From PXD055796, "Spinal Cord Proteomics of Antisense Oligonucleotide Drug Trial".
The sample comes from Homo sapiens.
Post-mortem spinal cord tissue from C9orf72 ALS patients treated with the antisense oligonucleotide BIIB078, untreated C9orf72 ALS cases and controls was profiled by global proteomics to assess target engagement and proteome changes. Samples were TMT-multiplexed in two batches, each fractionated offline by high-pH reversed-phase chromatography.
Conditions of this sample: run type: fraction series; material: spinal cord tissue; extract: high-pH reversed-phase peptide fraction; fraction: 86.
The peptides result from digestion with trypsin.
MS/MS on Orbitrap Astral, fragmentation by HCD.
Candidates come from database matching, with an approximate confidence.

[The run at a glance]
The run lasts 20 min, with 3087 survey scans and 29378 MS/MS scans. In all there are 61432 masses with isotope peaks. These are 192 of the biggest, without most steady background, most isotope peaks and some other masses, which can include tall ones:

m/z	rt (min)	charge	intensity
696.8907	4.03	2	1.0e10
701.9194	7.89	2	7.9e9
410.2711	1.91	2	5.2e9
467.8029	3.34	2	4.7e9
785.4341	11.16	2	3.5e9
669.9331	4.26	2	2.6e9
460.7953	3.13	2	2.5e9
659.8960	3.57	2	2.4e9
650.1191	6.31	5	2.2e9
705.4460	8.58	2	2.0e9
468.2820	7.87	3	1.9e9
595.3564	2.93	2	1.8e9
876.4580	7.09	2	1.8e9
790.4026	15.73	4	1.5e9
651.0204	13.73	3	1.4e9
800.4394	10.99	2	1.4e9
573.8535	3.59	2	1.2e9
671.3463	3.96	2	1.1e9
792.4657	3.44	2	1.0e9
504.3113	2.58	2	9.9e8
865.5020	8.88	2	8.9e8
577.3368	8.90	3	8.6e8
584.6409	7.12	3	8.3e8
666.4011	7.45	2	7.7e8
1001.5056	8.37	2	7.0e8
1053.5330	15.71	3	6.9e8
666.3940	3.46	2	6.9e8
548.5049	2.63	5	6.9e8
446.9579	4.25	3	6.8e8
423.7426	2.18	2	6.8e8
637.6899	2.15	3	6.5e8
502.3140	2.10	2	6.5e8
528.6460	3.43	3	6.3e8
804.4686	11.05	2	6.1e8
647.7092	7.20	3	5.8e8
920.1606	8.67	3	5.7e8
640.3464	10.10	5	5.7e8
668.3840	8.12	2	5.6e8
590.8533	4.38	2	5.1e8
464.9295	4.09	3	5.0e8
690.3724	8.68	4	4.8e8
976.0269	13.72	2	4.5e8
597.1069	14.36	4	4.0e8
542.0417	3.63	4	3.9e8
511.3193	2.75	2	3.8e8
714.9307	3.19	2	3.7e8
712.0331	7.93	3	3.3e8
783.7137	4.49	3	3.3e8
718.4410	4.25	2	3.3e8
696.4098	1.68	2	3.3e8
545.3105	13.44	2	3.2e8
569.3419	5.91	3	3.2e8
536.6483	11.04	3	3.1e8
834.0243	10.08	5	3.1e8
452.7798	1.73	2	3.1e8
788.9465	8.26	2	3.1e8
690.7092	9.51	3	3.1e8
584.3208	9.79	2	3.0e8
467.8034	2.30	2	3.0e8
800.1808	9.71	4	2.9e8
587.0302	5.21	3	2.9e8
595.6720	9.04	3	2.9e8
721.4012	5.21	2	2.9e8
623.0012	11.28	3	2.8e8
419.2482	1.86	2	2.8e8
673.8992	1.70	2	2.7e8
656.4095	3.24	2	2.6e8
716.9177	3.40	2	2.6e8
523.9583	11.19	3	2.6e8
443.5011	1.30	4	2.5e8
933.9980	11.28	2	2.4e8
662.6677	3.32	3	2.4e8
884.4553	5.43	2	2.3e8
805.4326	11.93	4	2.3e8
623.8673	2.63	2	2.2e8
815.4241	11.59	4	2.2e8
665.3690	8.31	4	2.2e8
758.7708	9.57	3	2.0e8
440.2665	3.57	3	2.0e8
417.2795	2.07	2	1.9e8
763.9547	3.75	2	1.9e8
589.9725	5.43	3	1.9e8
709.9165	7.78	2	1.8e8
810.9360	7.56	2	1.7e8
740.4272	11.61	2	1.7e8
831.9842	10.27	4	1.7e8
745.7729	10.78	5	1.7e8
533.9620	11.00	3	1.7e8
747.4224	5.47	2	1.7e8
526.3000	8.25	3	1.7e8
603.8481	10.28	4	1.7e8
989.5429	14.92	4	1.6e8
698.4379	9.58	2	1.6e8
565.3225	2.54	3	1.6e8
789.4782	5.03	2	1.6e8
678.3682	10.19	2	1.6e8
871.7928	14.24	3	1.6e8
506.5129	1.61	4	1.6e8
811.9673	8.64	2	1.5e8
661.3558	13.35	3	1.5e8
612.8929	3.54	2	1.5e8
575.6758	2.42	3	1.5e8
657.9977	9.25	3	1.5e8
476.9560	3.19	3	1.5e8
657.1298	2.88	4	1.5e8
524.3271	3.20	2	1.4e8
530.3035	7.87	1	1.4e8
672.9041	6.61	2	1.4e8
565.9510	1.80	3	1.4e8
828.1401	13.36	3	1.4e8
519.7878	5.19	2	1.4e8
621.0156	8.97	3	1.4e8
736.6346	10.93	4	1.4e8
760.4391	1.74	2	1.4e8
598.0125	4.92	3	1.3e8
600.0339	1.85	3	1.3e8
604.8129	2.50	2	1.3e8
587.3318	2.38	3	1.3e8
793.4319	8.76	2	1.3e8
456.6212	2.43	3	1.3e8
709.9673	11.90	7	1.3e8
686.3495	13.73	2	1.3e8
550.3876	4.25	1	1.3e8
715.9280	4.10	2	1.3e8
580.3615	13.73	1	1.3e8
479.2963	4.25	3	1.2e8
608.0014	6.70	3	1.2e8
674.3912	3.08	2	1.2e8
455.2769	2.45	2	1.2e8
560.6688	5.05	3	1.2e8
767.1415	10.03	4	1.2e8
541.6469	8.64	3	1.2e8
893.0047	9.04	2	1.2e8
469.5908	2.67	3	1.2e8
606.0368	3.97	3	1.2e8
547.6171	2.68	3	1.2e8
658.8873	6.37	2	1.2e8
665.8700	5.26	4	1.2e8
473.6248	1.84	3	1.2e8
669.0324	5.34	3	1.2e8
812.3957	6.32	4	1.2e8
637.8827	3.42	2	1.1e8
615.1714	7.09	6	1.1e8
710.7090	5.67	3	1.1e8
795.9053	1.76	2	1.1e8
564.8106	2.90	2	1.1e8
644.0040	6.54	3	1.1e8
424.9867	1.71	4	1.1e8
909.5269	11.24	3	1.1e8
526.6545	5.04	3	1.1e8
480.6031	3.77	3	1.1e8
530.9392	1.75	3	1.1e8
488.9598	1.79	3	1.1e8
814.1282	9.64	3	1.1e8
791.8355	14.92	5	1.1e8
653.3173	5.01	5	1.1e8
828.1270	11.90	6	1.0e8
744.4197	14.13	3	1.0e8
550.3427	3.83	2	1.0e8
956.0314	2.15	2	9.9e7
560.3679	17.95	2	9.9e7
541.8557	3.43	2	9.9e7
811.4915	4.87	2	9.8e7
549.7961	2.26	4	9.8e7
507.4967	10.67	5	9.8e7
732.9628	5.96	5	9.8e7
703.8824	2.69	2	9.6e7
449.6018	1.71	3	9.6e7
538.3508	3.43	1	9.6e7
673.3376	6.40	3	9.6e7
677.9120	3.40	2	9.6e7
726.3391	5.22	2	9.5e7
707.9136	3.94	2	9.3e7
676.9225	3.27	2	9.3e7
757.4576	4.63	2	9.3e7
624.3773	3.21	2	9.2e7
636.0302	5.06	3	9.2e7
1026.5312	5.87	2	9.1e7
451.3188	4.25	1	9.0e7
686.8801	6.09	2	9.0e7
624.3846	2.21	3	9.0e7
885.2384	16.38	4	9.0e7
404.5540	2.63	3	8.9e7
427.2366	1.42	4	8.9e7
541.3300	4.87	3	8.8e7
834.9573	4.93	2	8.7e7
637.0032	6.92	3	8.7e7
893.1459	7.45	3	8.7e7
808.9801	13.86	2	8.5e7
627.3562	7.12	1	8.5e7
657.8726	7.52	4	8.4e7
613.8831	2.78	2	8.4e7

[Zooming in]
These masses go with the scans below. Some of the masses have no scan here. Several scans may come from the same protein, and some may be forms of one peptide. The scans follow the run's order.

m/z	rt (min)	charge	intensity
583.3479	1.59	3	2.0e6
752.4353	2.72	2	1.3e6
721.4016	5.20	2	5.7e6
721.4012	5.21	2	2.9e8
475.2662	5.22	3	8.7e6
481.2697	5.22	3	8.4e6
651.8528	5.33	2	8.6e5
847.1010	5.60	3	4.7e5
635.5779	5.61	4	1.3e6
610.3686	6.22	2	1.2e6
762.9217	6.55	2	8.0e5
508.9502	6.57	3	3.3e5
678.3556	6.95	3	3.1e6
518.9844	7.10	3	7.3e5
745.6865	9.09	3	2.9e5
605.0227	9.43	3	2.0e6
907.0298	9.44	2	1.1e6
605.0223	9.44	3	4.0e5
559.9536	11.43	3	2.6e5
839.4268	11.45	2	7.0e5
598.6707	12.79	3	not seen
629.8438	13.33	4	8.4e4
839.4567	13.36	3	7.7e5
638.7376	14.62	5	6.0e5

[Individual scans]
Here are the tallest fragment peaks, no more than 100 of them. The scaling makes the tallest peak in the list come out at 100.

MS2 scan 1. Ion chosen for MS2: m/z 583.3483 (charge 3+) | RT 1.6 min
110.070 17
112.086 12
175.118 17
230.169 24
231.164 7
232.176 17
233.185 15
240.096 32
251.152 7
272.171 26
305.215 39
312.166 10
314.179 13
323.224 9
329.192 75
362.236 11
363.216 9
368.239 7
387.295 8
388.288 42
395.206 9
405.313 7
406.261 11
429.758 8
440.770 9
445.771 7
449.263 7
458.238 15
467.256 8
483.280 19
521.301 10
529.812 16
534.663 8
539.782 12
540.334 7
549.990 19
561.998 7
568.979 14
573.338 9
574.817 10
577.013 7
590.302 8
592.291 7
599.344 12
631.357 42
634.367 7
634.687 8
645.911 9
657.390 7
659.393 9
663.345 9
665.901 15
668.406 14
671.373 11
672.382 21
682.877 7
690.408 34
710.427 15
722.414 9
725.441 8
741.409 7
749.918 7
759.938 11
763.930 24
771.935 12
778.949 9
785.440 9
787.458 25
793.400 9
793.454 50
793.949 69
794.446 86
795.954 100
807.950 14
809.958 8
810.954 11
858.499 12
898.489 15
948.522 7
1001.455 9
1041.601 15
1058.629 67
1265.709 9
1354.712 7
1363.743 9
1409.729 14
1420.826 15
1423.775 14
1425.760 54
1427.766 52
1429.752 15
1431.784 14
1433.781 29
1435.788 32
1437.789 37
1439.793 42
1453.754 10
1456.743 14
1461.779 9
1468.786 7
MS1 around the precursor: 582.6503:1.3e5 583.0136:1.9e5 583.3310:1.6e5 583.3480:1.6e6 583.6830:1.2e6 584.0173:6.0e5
Labelled peaks:
329.192 y3
1058.629 y7
305.215 tag ion
690.408 b3
240.096 b2-18
272.171 y2
787.458 b4
175.118 y1
529.812 y7^2+
710.427 b7^2+
458.238 y4
1041.601 y7-17
112.086 imm(R-17)
858.499 b5
312.166 y3-17
521.301 y7-17^2+
645.911 b6^2+
778.949 b9-17^2+
429.758 b5^2+
540.334 y9^3+
445.771 y5^2+
Candidate: (+42.01)-SQK(+304.21)PAK(+304.21)EGPR [99%]
From: Myelin-associated oligodendrocyte basic protein (MOBP, Q13875)

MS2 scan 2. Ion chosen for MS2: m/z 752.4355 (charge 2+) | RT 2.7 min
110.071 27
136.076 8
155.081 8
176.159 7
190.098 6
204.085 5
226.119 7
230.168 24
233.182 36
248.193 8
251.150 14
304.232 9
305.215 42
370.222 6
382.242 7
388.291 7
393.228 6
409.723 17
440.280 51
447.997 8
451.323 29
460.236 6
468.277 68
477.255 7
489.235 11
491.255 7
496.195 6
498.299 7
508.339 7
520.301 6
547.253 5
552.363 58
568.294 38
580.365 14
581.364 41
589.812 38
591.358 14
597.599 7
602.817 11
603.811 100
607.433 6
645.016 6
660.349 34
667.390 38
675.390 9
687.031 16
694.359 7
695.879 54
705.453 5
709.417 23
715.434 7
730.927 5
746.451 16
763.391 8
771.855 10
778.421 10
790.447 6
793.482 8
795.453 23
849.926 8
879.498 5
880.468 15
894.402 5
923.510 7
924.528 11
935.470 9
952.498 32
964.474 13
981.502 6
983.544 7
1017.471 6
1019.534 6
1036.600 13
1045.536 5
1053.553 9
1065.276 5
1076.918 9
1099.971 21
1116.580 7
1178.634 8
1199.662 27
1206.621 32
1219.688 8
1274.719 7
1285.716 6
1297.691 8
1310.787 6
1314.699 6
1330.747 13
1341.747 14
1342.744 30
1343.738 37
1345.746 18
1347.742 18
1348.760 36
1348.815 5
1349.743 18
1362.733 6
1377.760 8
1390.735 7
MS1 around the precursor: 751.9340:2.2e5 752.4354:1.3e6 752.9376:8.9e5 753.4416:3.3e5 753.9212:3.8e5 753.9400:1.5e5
Labelled peaks:
468.277 b1
552.363 y2
440.280 a1
305.215 tag ion
581.364 b2
667.390 y3
952.498 b5
451.323 y1
795.453 y4
709.417 b3
1036.600 y6
778.421 y4-17
935.470 b5-17
1053.553 b6
136.076 imm(Y)
923.510 y5
Candidate: (+304.21)-YIQQDTK(+304.21) [99%]
From: Annexin A2 (ANXA2, P07355) (or a close relative)

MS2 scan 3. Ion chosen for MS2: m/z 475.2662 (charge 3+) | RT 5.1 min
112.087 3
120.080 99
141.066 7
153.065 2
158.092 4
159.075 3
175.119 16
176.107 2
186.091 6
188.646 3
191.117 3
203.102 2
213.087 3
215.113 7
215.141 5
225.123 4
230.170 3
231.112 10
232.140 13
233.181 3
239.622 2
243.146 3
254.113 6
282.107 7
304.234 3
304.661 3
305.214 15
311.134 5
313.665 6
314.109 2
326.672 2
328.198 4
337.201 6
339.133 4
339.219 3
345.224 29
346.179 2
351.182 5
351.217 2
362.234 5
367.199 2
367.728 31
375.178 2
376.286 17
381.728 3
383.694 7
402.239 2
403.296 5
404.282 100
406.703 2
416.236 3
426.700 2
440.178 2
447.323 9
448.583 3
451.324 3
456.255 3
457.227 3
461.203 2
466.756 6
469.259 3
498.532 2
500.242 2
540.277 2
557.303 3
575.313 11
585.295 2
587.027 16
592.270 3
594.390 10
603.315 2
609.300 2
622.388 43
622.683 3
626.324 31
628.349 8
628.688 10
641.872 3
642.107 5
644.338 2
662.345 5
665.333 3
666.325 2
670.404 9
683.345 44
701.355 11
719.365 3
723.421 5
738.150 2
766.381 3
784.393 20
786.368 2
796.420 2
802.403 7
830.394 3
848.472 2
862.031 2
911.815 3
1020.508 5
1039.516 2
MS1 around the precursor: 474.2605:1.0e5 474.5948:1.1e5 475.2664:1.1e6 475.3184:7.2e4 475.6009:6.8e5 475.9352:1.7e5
Labelled peaks: no assignments
Candidate: no reliable match

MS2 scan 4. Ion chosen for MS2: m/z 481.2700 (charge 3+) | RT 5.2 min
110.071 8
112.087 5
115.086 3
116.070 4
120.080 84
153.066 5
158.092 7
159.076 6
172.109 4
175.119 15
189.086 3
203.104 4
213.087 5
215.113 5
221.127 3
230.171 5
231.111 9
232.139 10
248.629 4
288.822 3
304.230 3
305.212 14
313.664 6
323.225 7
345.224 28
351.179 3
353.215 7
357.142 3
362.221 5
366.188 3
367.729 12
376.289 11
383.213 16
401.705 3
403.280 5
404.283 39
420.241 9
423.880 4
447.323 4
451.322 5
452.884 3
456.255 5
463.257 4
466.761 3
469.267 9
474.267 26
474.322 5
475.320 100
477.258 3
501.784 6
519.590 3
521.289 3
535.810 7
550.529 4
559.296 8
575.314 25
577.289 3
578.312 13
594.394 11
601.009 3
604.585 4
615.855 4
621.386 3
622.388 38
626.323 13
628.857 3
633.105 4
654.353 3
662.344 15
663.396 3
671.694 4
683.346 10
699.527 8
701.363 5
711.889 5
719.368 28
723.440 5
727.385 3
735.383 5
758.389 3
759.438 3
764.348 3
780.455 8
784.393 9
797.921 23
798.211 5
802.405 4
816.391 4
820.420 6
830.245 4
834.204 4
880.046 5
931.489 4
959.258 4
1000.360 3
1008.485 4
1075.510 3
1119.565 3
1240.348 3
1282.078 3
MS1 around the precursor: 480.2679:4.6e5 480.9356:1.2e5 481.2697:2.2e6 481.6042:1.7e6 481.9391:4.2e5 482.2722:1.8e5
Labelled peaks:
475.320 b2
120.080 imm(F)
404.283 b1
622.388 b3
719.368 y7
345.224 y3
474.267 y4
575.314 y5
662.344 y6
175.119 y1
305.212 tag ion
594.394 a3
376.289 a1
232.139 y2
780.455 b5
158.092 y1-17
820.420 y8
159.076 internal-TG
456.255 y4-18
723.440 b4
215.113 y2-17
112.087 imm(R-17)
701.363 y7-18
447.323 a2
802.405 y8-18
351.179 y7-18^2+
189.086 internal-ST
401.705 y8-18^2+
Candidate: (+304.21)-VAFTGSTEIGR [99%]
From: Aldehyde dehydrogenase, mitochondrial (ALDH2, P05091)

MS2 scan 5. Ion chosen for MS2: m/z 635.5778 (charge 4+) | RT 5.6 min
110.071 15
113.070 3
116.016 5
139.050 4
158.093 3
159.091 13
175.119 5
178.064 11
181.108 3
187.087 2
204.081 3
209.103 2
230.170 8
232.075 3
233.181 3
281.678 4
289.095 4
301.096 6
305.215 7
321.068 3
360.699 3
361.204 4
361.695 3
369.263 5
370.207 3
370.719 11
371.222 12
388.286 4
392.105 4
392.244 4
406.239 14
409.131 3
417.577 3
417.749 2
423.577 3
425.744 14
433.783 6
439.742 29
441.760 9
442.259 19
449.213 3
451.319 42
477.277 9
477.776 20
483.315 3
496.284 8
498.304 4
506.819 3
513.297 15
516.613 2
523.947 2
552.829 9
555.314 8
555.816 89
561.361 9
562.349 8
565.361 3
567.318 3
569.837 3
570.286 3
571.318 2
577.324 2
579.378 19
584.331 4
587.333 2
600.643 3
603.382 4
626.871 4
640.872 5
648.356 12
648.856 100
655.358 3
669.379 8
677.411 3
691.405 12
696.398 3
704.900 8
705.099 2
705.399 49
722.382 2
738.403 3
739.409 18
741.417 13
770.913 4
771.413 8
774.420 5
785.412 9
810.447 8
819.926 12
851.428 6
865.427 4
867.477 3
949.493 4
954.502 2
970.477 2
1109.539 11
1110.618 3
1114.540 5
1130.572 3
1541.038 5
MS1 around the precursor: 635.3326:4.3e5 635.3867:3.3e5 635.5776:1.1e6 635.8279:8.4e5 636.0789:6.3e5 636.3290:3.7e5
Labelled peaks:
648.856 b5^2+
555.816 b4^2+
705.399 b6^2+
451.319 y1
579.378 y2
739.409 y3
159.091 imm(W)
785.412 b7^2+
810.447 y4
562.349 y2-17
305.215 tag ion
433.783 b2^2+
369.263 b1^2+
865.427 b8^2+
498.304 b3^2+
289.095 internal-C(+57.02)Q
281.678 y2-17^2+
392.105 internal-C(+57.02)C(+57.02)A
204.081 internal-C(+57.02)A-28
361.695 y3-17^2+
232.075 internal-C(+57.02)A
321.068 internal-C(+57.02)C(+57.02)
370.207 y3^2+
696.398 b6-18^2+
1110.618 b4
970.477 y5
722.382 y3-17
Candidate: (+304.21)-K(+304.21)EEDWIC(+57.02)C(+57.02)AC(+57.02)QK(+304.21) [99%]
From: Myelin-associated oligodendrocyte basic protein (MOBP, Q13875)

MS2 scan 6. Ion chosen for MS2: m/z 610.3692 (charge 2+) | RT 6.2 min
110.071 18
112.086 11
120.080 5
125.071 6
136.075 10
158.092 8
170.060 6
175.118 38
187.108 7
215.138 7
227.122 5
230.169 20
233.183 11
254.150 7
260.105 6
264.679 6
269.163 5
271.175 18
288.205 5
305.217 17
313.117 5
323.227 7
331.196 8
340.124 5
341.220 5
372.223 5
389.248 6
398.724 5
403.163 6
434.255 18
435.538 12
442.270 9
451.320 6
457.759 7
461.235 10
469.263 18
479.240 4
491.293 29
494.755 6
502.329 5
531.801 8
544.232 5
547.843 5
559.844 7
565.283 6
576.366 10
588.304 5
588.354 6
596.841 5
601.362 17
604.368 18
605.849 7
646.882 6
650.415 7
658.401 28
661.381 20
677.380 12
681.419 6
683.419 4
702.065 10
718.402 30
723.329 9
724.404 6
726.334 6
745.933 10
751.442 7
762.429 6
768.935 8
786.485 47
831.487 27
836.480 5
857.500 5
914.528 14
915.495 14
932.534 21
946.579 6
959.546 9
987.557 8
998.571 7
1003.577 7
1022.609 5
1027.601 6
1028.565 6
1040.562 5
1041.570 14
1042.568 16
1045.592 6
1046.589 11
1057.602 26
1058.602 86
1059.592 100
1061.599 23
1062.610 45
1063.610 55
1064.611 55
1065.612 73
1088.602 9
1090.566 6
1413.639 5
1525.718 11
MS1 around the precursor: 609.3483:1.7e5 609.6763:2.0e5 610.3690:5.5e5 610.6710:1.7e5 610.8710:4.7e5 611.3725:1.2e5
Labelled peaks:
786.485 y8
175.118 y1
718.402 b5
831.487 b6
932.534 b7
661.381 b4
271.175 y2-17
434.255 b1
601.362 parent-18^2+
914.528 b7-18
112.086 imm(R-17)
576.366 a3
158.092 y1-17
389.248 y3
1027.601 b8-18
288.205 y2
341.220 internal-LGGL
502.329 y4
372.223 y3-17
Candidate: (+304.21)-EGLGGLTLR [99%]
From: Microtubule-associated serine/threonine-protein kinase 1 (MAST1, Q9Y2H9)

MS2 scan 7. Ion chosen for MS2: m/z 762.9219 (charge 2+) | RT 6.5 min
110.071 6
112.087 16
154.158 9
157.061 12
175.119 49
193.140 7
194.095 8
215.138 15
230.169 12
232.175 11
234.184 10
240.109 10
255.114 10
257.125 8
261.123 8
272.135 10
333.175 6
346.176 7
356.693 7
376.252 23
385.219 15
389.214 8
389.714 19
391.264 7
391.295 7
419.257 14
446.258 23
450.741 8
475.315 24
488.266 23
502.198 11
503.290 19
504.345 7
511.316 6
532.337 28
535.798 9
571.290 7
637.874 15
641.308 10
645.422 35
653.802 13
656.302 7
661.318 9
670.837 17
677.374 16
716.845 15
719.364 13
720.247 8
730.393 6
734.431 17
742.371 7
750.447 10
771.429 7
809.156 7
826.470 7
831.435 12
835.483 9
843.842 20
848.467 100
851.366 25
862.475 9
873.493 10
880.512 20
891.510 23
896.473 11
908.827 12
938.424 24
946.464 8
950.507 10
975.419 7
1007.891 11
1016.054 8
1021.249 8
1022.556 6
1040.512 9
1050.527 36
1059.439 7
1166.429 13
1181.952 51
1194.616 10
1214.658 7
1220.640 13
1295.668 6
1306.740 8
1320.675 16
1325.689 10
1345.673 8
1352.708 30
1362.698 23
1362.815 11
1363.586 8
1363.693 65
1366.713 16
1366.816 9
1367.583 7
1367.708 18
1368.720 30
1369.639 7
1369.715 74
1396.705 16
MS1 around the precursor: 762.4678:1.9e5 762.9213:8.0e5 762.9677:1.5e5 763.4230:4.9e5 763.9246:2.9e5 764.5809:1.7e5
Labelled peaks:
848.467 y7
175.119 y1
1050.527 y9
475.315 b2
376.252 b1
891.510 b6
503.290 y4
112.087 imm(R-17)
677.374 b4
385.219 y3-17
831.435 y7-17
272.135 y2-17
873.493 b6-18
946.464 y8-17
346.176 internal-TLM
730.393 y6-17
1022.556 b7
Candidate: (+304.21)-AVSDTLMTINR [99%]
From: Islet cell autoantigen 1-like protein (ICA1L, Q8NDH6)

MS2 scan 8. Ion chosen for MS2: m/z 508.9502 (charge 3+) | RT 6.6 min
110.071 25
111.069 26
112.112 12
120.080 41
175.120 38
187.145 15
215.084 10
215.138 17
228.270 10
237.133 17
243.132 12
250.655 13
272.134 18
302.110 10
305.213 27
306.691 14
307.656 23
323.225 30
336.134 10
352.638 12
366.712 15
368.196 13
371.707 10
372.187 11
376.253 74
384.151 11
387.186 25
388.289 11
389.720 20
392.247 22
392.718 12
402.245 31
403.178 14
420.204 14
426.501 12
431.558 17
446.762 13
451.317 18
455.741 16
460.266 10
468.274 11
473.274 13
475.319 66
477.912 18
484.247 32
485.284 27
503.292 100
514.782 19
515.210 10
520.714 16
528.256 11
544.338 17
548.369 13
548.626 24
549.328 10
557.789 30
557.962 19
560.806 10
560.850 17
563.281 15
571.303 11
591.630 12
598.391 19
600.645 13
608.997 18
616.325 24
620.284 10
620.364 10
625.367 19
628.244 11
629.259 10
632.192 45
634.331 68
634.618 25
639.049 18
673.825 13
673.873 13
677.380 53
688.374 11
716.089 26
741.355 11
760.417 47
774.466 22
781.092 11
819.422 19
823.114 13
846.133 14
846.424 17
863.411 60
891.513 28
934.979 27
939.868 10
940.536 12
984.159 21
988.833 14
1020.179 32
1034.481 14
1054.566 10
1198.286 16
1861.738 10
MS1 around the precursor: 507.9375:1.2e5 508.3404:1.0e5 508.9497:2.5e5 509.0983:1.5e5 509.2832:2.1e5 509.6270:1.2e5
The same neutral mass as scan 7, in a different charge state and at about the same time. The peaks in common include scan 7's b1, b2, b4, b6, y1 and y4.
Labelled peaks:
503.292 y4
376.253 b1
634.331 y5
475.319 b2
677.380 b4
760.417 b5-18
175.120 y1
402.245 y3
891.513 b6
485.284 y4-18
305.213 tag ion
616.325 y5-18
272.134 y2-17
544.338 b3-18
Candidate: (+304.21)-AVSDTLMTINR [99%]
From: Islet cell autoantigen 1-like protein (ICA1L, Q8NDH6)

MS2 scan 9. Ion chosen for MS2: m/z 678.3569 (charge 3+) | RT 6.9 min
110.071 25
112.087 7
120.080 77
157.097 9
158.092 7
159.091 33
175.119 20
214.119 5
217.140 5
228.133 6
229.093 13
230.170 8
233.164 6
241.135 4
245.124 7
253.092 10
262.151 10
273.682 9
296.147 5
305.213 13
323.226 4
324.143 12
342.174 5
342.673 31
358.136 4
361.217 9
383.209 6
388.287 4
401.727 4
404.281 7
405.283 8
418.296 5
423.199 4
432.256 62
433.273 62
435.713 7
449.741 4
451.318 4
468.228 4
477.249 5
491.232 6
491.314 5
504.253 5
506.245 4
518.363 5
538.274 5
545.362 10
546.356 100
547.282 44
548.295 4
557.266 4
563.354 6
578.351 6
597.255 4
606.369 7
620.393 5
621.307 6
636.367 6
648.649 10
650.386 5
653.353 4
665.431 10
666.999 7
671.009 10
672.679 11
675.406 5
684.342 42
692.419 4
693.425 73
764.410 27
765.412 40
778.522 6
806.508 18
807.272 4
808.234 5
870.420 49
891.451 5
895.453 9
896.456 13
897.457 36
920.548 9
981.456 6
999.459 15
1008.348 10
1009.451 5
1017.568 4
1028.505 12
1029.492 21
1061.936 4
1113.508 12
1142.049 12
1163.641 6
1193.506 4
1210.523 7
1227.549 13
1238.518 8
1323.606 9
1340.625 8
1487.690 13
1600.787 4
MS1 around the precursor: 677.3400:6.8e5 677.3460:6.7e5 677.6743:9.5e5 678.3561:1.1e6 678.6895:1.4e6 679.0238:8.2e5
Labelled peaks:
546.356 b2
120.080 imm(F)
693.425 b3
432.256 y4
433.273 b1
870.420 y7
547.282 y5
684.342 y6
159.091 imm(W)
342.673 y6^2+
110.071 imm(H)
175.119 y1
806.508 b4
999.459 y8
305.213 tag ion
229.093 internal-NN
1487.690 y12
1227.549 y10
1113.508 y9
324.143 internal-WH
672.679 parent-17^3+
665.431 a3
253.092 internal-HD
262.151 y2
1323.606 y11-17
361.217 y3
920.548 b5
1340.625 y11
405.283 a1
435.713 y7^2+
158.092 y1-17
245.124 y2-17
112.087 imm(R-17)
1210.523 y10-17
1163.641 b7
981.456 y8-18
491.232 y8-18^2+
228.133 internal-IN
518.363 a2
675.406 b3-18
342.174 internal-INN
1017.568 b6-17
358.136 internal-NNE
1600.787 y13
423.199 internal-HDAV
Candidate: (+304.21)-QIFINNEWHDAVSR [99%]
From: Aldehyde dehydrogenase, mitochondrial (ALDH2, P05091)

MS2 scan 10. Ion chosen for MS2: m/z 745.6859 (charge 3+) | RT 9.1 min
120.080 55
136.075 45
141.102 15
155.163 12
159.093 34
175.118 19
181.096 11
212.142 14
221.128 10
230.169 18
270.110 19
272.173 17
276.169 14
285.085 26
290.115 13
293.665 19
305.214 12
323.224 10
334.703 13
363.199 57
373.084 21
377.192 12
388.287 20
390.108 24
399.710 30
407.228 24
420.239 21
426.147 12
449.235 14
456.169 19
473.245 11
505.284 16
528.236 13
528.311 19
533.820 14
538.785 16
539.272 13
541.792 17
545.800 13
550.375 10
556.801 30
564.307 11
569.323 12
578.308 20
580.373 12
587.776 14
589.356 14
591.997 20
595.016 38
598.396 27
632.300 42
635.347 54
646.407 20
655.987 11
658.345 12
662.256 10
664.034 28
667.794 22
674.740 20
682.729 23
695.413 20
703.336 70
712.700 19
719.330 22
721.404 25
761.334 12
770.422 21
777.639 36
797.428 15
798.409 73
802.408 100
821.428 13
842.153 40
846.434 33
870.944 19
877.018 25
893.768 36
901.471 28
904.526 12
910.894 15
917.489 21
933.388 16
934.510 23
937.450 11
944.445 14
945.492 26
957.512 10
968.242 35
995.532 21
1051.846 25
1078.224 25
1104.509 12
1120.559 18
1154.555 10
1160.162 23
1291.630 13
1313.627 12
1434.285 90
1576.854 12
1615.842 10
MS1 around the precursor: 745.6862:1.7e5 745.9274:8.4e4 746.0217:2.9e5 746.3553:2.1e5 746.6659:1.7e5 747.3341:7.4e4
Labelled peaks:
802.408 y8
798.409 b4
703.336 y7
363.199 y3
120.080 imm(F)
635.347 b3
136.075 imm(Y)
632.300 y6
901.471 y9
945.492 b5
390.108 internal-C(+57.02)ND
719.330 y13^2+
917.489 a5
770.422 a4
270.110 internal-PGD
175.118 y1
276.169 y2
305.214 tag ion
Candidate: (+304.21)-LGC(+57.02)YFC(+57.02)NDVVAPGDSTR [99%]
From: Ubiquitin-like modifier-activating enzyme ATG7 (ATG7, O95352)

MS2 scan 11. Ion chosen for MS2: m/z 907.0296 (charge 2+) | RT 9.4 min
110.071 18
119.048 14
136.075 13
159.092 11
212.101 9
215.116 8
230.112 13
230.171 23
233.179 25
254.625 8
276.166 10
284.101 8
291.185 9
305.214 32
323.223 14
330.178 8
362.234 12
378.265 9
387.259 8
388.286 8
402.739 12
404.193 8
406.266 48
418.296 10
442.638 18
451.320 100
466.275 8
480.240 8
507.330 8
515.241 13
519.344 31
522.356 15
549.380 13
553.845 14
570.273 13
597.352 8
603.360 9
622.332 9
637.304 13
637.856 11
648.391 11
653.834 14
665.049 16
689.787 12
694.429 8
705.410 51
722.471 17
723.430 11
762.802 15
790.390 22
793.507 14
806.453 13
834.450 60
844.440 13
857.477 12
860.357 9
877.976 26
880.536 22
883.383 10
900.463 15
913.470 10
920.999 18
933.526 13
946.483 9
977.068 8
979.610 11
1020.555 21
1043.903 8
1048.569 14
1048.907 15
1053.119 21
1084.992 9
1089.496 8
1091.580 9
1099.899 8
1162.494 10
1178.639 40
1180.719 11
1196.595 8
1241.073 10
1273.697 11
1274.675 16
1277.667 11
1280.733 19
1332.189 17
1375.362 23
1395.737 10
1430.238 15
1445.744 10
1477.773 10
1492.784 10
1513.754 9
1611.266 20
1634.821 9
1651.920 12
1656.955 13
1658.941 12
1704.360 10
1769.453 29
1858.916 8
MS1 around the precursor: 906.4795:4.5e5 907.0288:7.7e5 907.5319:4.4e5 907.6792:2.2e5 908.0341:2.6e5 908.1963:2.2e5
Labelled peaks:
451.320 y1
834.450 b5
705.410 b4
406.266 b1
1178.639 b9
305.214 tag ion
519.344 b2
880.536 y6
1020.555 b7
722.471 y4
522.356 y2
793.507 y5
933.526 b6
806.453 a5
1277.667 y10-17
1273.697 b10-18
979.610 y7
1091.580 b8
378.265 a1
Candidate: (+304.21)-TLADEVSASLAK(+304.21) [99%]
From: Microtubule-associated protein tau (MAPT, P10636)

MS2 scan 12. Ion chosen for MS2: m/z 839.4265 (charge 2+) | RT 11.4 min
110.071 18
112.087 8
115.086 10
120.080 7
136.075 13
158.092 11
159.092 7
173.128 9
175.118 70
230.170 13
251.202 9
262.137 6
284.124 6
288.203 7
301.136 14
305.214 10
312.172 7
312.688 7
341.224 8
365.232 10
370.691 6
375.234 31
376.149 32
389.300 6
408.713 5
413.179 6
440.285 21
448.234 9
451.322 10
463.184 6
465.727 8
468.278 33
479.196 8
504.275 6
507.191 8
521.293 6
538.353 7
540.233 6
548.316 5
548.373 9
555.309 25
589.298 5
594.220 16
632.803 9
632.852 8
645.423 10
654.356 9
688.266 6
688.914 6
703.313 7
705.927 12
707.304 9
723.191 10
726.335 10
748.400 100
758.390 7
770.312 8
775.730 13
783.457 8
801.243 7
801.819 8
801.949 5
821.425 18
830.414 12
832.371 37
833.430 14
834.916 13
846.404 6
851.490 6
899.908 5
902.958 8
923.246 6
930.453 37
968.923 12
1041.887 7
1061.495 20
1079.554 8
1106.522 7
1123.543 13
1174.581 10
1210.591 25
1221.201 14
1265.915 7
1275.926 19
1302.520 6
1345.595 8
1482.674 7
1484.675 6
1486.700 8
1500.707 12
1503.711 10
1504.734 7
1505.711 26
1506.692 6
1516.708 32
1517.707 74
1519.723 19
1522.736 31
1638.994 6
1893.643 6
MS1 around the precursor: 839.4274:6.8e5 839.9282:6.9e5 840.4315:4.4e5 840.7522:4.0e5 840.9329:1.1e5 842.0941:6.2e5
Labelled peaks:
748.400 y6
175.118 y1
930.453 b5
468.278 b1
376.149 internal-PYD
375.234 y3
555.309 b2
1210.591 y10
440.285 a1
1061.495 b6
136.075 imm(Y)
1123.543 y9
830.414 parent-18^2+
158.092 y1-17
1174.581 b7
305.214 tag ion
112.087 imm(R-17)
507.191 internal-PYDM
1106.522 y9-17
288.203 y2
846.404 y7-17
463.184 internal-SPYD
504.275 y4
Candidate: (+304.21)-YSPYDMLESIR [99%]
From: Annexin A2 (ANXA2, P07355) (or a close relative)

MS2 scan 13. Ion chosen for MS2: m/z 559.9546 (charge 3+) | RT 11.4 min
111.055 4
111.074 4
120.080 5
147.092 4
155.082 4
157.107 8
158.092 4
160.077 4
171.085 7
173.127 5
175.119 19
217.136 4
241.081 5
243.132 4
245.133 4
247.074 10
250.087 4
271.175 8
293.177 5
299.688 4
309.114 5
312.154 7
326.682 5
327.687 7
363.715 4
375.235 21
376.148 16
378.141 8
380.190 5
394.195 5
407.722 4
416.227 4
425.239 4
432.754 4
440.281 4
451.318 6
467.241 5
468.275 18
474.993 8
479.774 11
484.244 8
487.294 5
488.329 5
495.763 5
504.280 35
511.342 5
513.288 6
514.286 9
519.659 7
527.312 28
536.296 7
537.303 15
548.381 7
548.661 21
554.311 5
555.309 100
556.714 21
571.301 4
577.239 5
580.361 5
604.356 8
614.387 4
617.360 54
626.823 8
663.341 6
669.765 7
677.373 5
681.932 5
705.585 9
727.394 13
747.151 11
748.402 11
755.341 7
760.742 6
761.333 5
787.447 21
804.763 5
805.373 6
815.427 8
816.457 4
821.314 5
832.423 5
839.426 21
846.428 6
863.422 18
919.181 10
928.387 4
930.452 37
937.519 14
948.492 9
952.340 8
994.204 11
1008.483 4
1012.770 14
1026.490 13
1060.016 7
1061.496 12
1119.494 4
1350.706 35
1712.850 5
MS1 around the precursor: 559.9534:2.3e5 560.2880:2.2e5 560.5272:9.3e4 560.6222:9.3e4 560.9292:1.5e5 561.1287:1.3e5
Same neutral mass as scan 12, at another charge and at about the same time. The peaks in common include that scan's b1, b2, b5, b6, y1, y3, y4 and y6.
Labelled peaks:
555.309 b2
617.360 y5
930.452 b5
504.280 y4
527.312 a2
375.235 y3
839.426 parent^2+
175.119 y1
468.275 b1
863.422 y7
376.148 internal-PYD
537.303 b2-18
1026.490 y8
1061.496 b6
748.402 y6
247.074 internal-DM
157.107 y1-18
271.175 y2-17
815.427 b4
1008.483 y8-18
245.133 internal-ML
217.136 internal-ML-28
158.092 y1-17
440.281 a1
243.132 internal-LE
Candidate: (+304.21)-YSPYDMLESIR [99%]
From: Annexin A2 (ANXA2, P07355) (or a close relative)

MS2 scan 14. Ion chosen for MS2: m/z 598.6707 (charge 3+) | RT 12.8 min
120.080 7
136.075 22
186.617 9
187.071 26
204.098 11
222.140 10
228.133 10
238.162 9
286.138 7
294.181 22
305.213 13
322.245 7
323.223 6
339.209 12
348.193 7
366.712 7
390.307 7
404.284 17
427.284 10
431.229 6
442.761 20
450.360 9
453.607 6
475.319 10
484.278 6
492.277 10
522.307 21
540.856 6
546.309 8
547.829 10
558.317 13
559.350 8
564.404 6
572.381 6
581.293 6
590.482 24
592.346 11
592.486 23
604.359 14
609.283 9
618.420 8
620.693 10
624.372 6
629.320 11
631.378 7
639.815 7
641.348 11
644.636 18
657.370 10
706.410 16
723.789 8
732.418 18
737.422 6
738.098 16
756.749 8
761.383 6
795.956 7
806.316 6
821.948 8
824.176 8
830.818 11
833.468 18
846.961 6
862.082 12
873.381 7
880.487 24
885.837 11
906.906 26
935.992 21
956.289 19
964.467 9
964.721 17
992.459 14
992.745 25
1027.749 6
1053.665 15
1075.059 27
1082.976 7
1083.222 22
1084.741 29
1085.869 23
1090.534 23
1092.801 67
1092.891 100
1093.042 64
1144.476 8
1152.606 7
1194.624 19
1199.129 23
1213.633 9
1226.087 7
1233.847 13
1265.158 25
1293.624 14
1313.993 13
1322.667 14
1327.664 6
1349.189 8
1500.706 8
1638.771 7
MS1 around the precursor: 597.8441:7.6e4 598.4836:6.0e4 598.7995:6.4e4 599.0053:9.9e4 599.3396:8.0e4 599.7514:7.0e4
Labelled peaks:
187.071 y2-17
136.075 imm(Y)
732.418 b4
833.468 b5
404.284 b1
604.359 b3
305.213 tag ion
204.098 y2
475.319 b2
286.138 y3-17
Candidate: (+304.21)-VAEQTPLTALYVAN [85%]
From: Aldehyde dehydrogenase, mitochondrial (ALDH2, P05091)

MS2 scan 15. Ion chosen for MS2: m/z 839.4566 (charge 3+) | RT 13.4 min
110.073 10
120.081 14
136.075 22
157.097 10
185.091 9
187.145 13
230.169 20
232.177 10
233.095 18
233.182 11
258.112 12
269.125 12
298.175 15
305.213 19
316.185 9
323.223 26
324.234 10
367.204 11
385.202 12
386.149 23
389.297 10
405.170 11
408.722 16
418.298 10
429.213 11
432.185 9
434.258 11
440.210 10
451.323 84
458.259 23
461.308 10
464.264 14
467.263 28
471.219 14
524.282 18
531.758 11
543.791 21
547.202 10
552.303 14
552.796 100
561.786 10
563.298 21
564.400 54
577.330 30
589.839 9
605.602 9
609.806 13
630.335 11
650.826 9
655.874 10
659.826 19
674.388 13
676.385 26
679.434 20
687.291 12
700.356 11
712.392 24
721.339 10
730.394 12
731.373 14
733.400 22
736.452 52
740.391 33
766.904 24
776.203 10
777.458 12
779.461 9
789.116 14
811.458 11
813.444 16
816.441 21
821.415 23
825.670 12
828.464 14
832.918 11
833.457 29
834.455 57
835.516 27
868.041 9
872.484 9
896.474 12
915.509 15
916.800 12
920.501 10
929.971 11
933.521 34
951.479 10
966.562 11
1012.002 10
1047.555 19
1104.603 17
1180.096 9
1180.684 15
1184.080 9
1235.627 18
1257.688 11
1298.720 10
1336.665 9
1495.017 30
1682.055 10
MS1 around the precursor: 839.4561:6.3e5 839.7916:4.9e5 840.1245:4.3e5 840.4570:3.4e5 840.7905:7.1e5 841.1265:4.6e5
Labelled peaks:
451.323 y1
834.455 b5
564.400 y2
736.452 y4
933.521 b6
833.457 parent-18^3+
835.516 y5
676.385 b3
733.400 b4
816.441 b5-18
563.298 b2
679.434 y3
305.213 tag ion
1047.555 b7
1235.627 b9
1104.603 b8
915.509 b6-18
298.175 internal-TIT-18
1180.684 y8
434.258 b1
966.562 y6
316.185 internal-TIT
1336.665 b10
Candidate: (+304.21)-EELGTVNGMTITMVGDLK(+304.21) [99%]
From: Multifunctional protein CAD (CAD, P27708)

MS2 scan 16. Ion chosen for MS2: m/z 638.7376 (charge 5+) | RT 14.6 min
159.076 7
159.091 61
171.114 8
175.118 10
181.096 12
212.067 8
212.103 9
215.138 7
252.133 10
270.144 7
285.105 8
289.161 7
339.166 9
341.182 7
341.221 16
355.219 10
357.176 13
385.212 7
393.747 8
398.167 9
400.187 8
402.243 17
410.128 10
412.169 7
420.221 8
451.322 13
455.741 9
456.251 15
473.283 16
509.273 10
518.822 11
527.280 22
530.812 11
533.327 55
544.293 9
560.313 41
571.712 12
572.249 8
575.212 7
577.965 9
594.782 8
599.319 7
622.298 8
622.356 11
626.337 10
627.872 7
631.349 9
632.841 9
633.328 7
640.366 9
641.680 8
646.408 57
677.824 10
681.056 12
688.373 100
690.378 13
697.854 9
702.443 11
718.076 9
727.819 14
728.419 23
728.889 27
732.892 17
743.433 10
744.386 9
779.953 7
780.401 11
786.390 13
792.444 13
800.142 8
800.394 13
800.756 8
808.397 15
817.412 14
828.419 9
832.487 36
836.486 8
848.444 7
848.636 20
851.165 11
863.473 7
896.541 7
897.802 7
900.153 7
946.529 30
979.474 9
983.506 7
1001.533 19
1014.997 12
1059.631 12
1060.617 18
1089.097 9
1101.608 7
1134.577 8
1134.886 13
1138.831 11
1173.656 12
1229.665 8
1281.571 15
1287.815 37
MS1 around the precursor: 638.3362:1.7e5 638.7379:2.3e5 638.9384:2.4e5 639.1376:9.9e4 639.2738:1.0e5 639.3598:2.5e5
Labelled peaks:
688.373 y7
159.091 imm(W)
646.408 b3
533.327 b2
560.313 y5
832.487 b4
946.529 b5
728.889 y15^2+
527.280 internal-PTASVA
1001.533 y10
402.243 y3
473.283 y4
456.251 y4-17
817.412 y8
357.176 internal-PTAS
800.394 y8-17
1173.656 b7
175.118 y1
252.133 internal-PTA-18
631.349 y6
289.161 y2
270.144 internal-PTA
159.076 internal-AS
Candidate: (+304.21)-LDLWNLNNDTEVPTASVAIEGASALNR isolated at M+2 [99%]
From: Cytoplasmic dynein 1 intermediate chain 1 (DYNC1I1, O14576)

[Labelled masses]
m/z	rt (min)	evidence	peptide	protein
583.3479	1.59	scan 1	(+42.01)-SQK(+304.21)PAK(+304.21)EGPR	MOBP
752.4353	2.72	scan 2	(+304.21)-YIQQDTK(+304.21)	ANXA2 (or a close relative)
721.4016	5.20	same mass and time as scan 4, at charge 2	(+304.21)-VAFTGSTEIGR	ALDH2
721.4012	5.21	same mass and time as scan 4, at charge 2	(+304.21)-VAFTGSTEIGR	ALDH2
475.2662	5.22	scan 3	not assigned	-
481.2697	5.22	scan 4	(+304.21)-VAFTGSTEIGR	ALDH2
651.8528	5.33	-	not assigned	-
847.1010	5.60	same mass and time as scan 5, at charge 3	(+304.21)-K(+304.21)EEDWIC(+57.02)C(+57.02)AC(+57.02)QK(+304.21)	MOBP
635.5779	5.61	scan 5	(+304.21)-K(+304.21)EEDWIC(+57.02)C(+57.02)AC(+57.02)QK(+304.21)	MOBP
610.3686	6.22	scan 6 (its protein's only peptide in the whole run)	(+304.21)-EGLGGLTLR	MAST1 (rests on one peptide)
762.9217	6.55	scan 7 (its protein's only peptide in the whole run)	(+304.21)-AVSDTLMTINR	ICA1L (rests on one peptide)
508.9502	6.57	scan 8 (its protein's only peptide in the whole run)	(+304.21)-AVSDTLMTINR	ICA1L (rests on one peptide)
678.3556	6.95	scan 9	(+304.21)-QIFINNEWHDAVSR	ALDH2
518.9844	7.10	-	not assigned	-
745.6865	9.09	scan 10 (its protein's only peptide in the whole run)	(+304.21)-LGC(+57.02)YFC(+57.02)NDVVAPGDSTR	ATG7 (rests on one peptide)
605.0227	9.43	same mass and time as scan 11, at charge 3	(+304.21)-TLADEVSASLAK(+304.21)	MAPT
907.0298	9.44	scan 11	(+304.21)-TLADEVSASLAK(+304.21)	MAPT
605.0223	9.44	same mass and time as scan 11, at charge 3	(+304.21)-TLADEVSASLAK(+304.21)	MAPT
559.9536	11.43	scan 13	(+304.21)-YSPYDMLESIR	ANXA2 (or a close relative)
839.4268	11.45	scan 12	(+304.21)-YSPYDMLESIR	ANXA2 (or a close relative)
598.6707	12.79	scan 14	(+304.21)-VAEQTPLTALYVAN	ALDH2
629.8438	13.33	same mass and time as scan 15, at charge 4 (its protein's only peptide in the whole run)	(+304.21)-EELGTVNGMTITMVGDLK(+304.21)	CAD (rests on one peptide)
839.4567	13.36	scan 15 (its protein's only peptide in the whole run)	(+304.21)-EELGTVNGMTITMVGDLK(+304.21)	CAD (rests on one peptide)
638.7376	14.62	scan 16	(+304.21)-LDLWNLNNDTEVPTASVAIEGASALNR isolated at M+2	DYNC1I1

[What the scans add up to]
- Scans 1 and 5: 2 peptides of Myelin-associated oligodendrocyte basic protein (MOBP, Q13875). These scans cover residues 2-11 and 56-67 of its 183 residues.
- Scans 2, 12 and 13: 2 peptides of Annexin A2 (ANXA2, P07355). These scans cover residues 235-245 and 318-324 of its 339 residues. Each could also come from a close relative.
- Scans 4, 9 and 14: 3 peptides of Aldehyde dehydrogenase, mitochondrial (ALDH2, P05091). These scans cover residues 38-51, 210-223 and 258-268 of its 517 residues.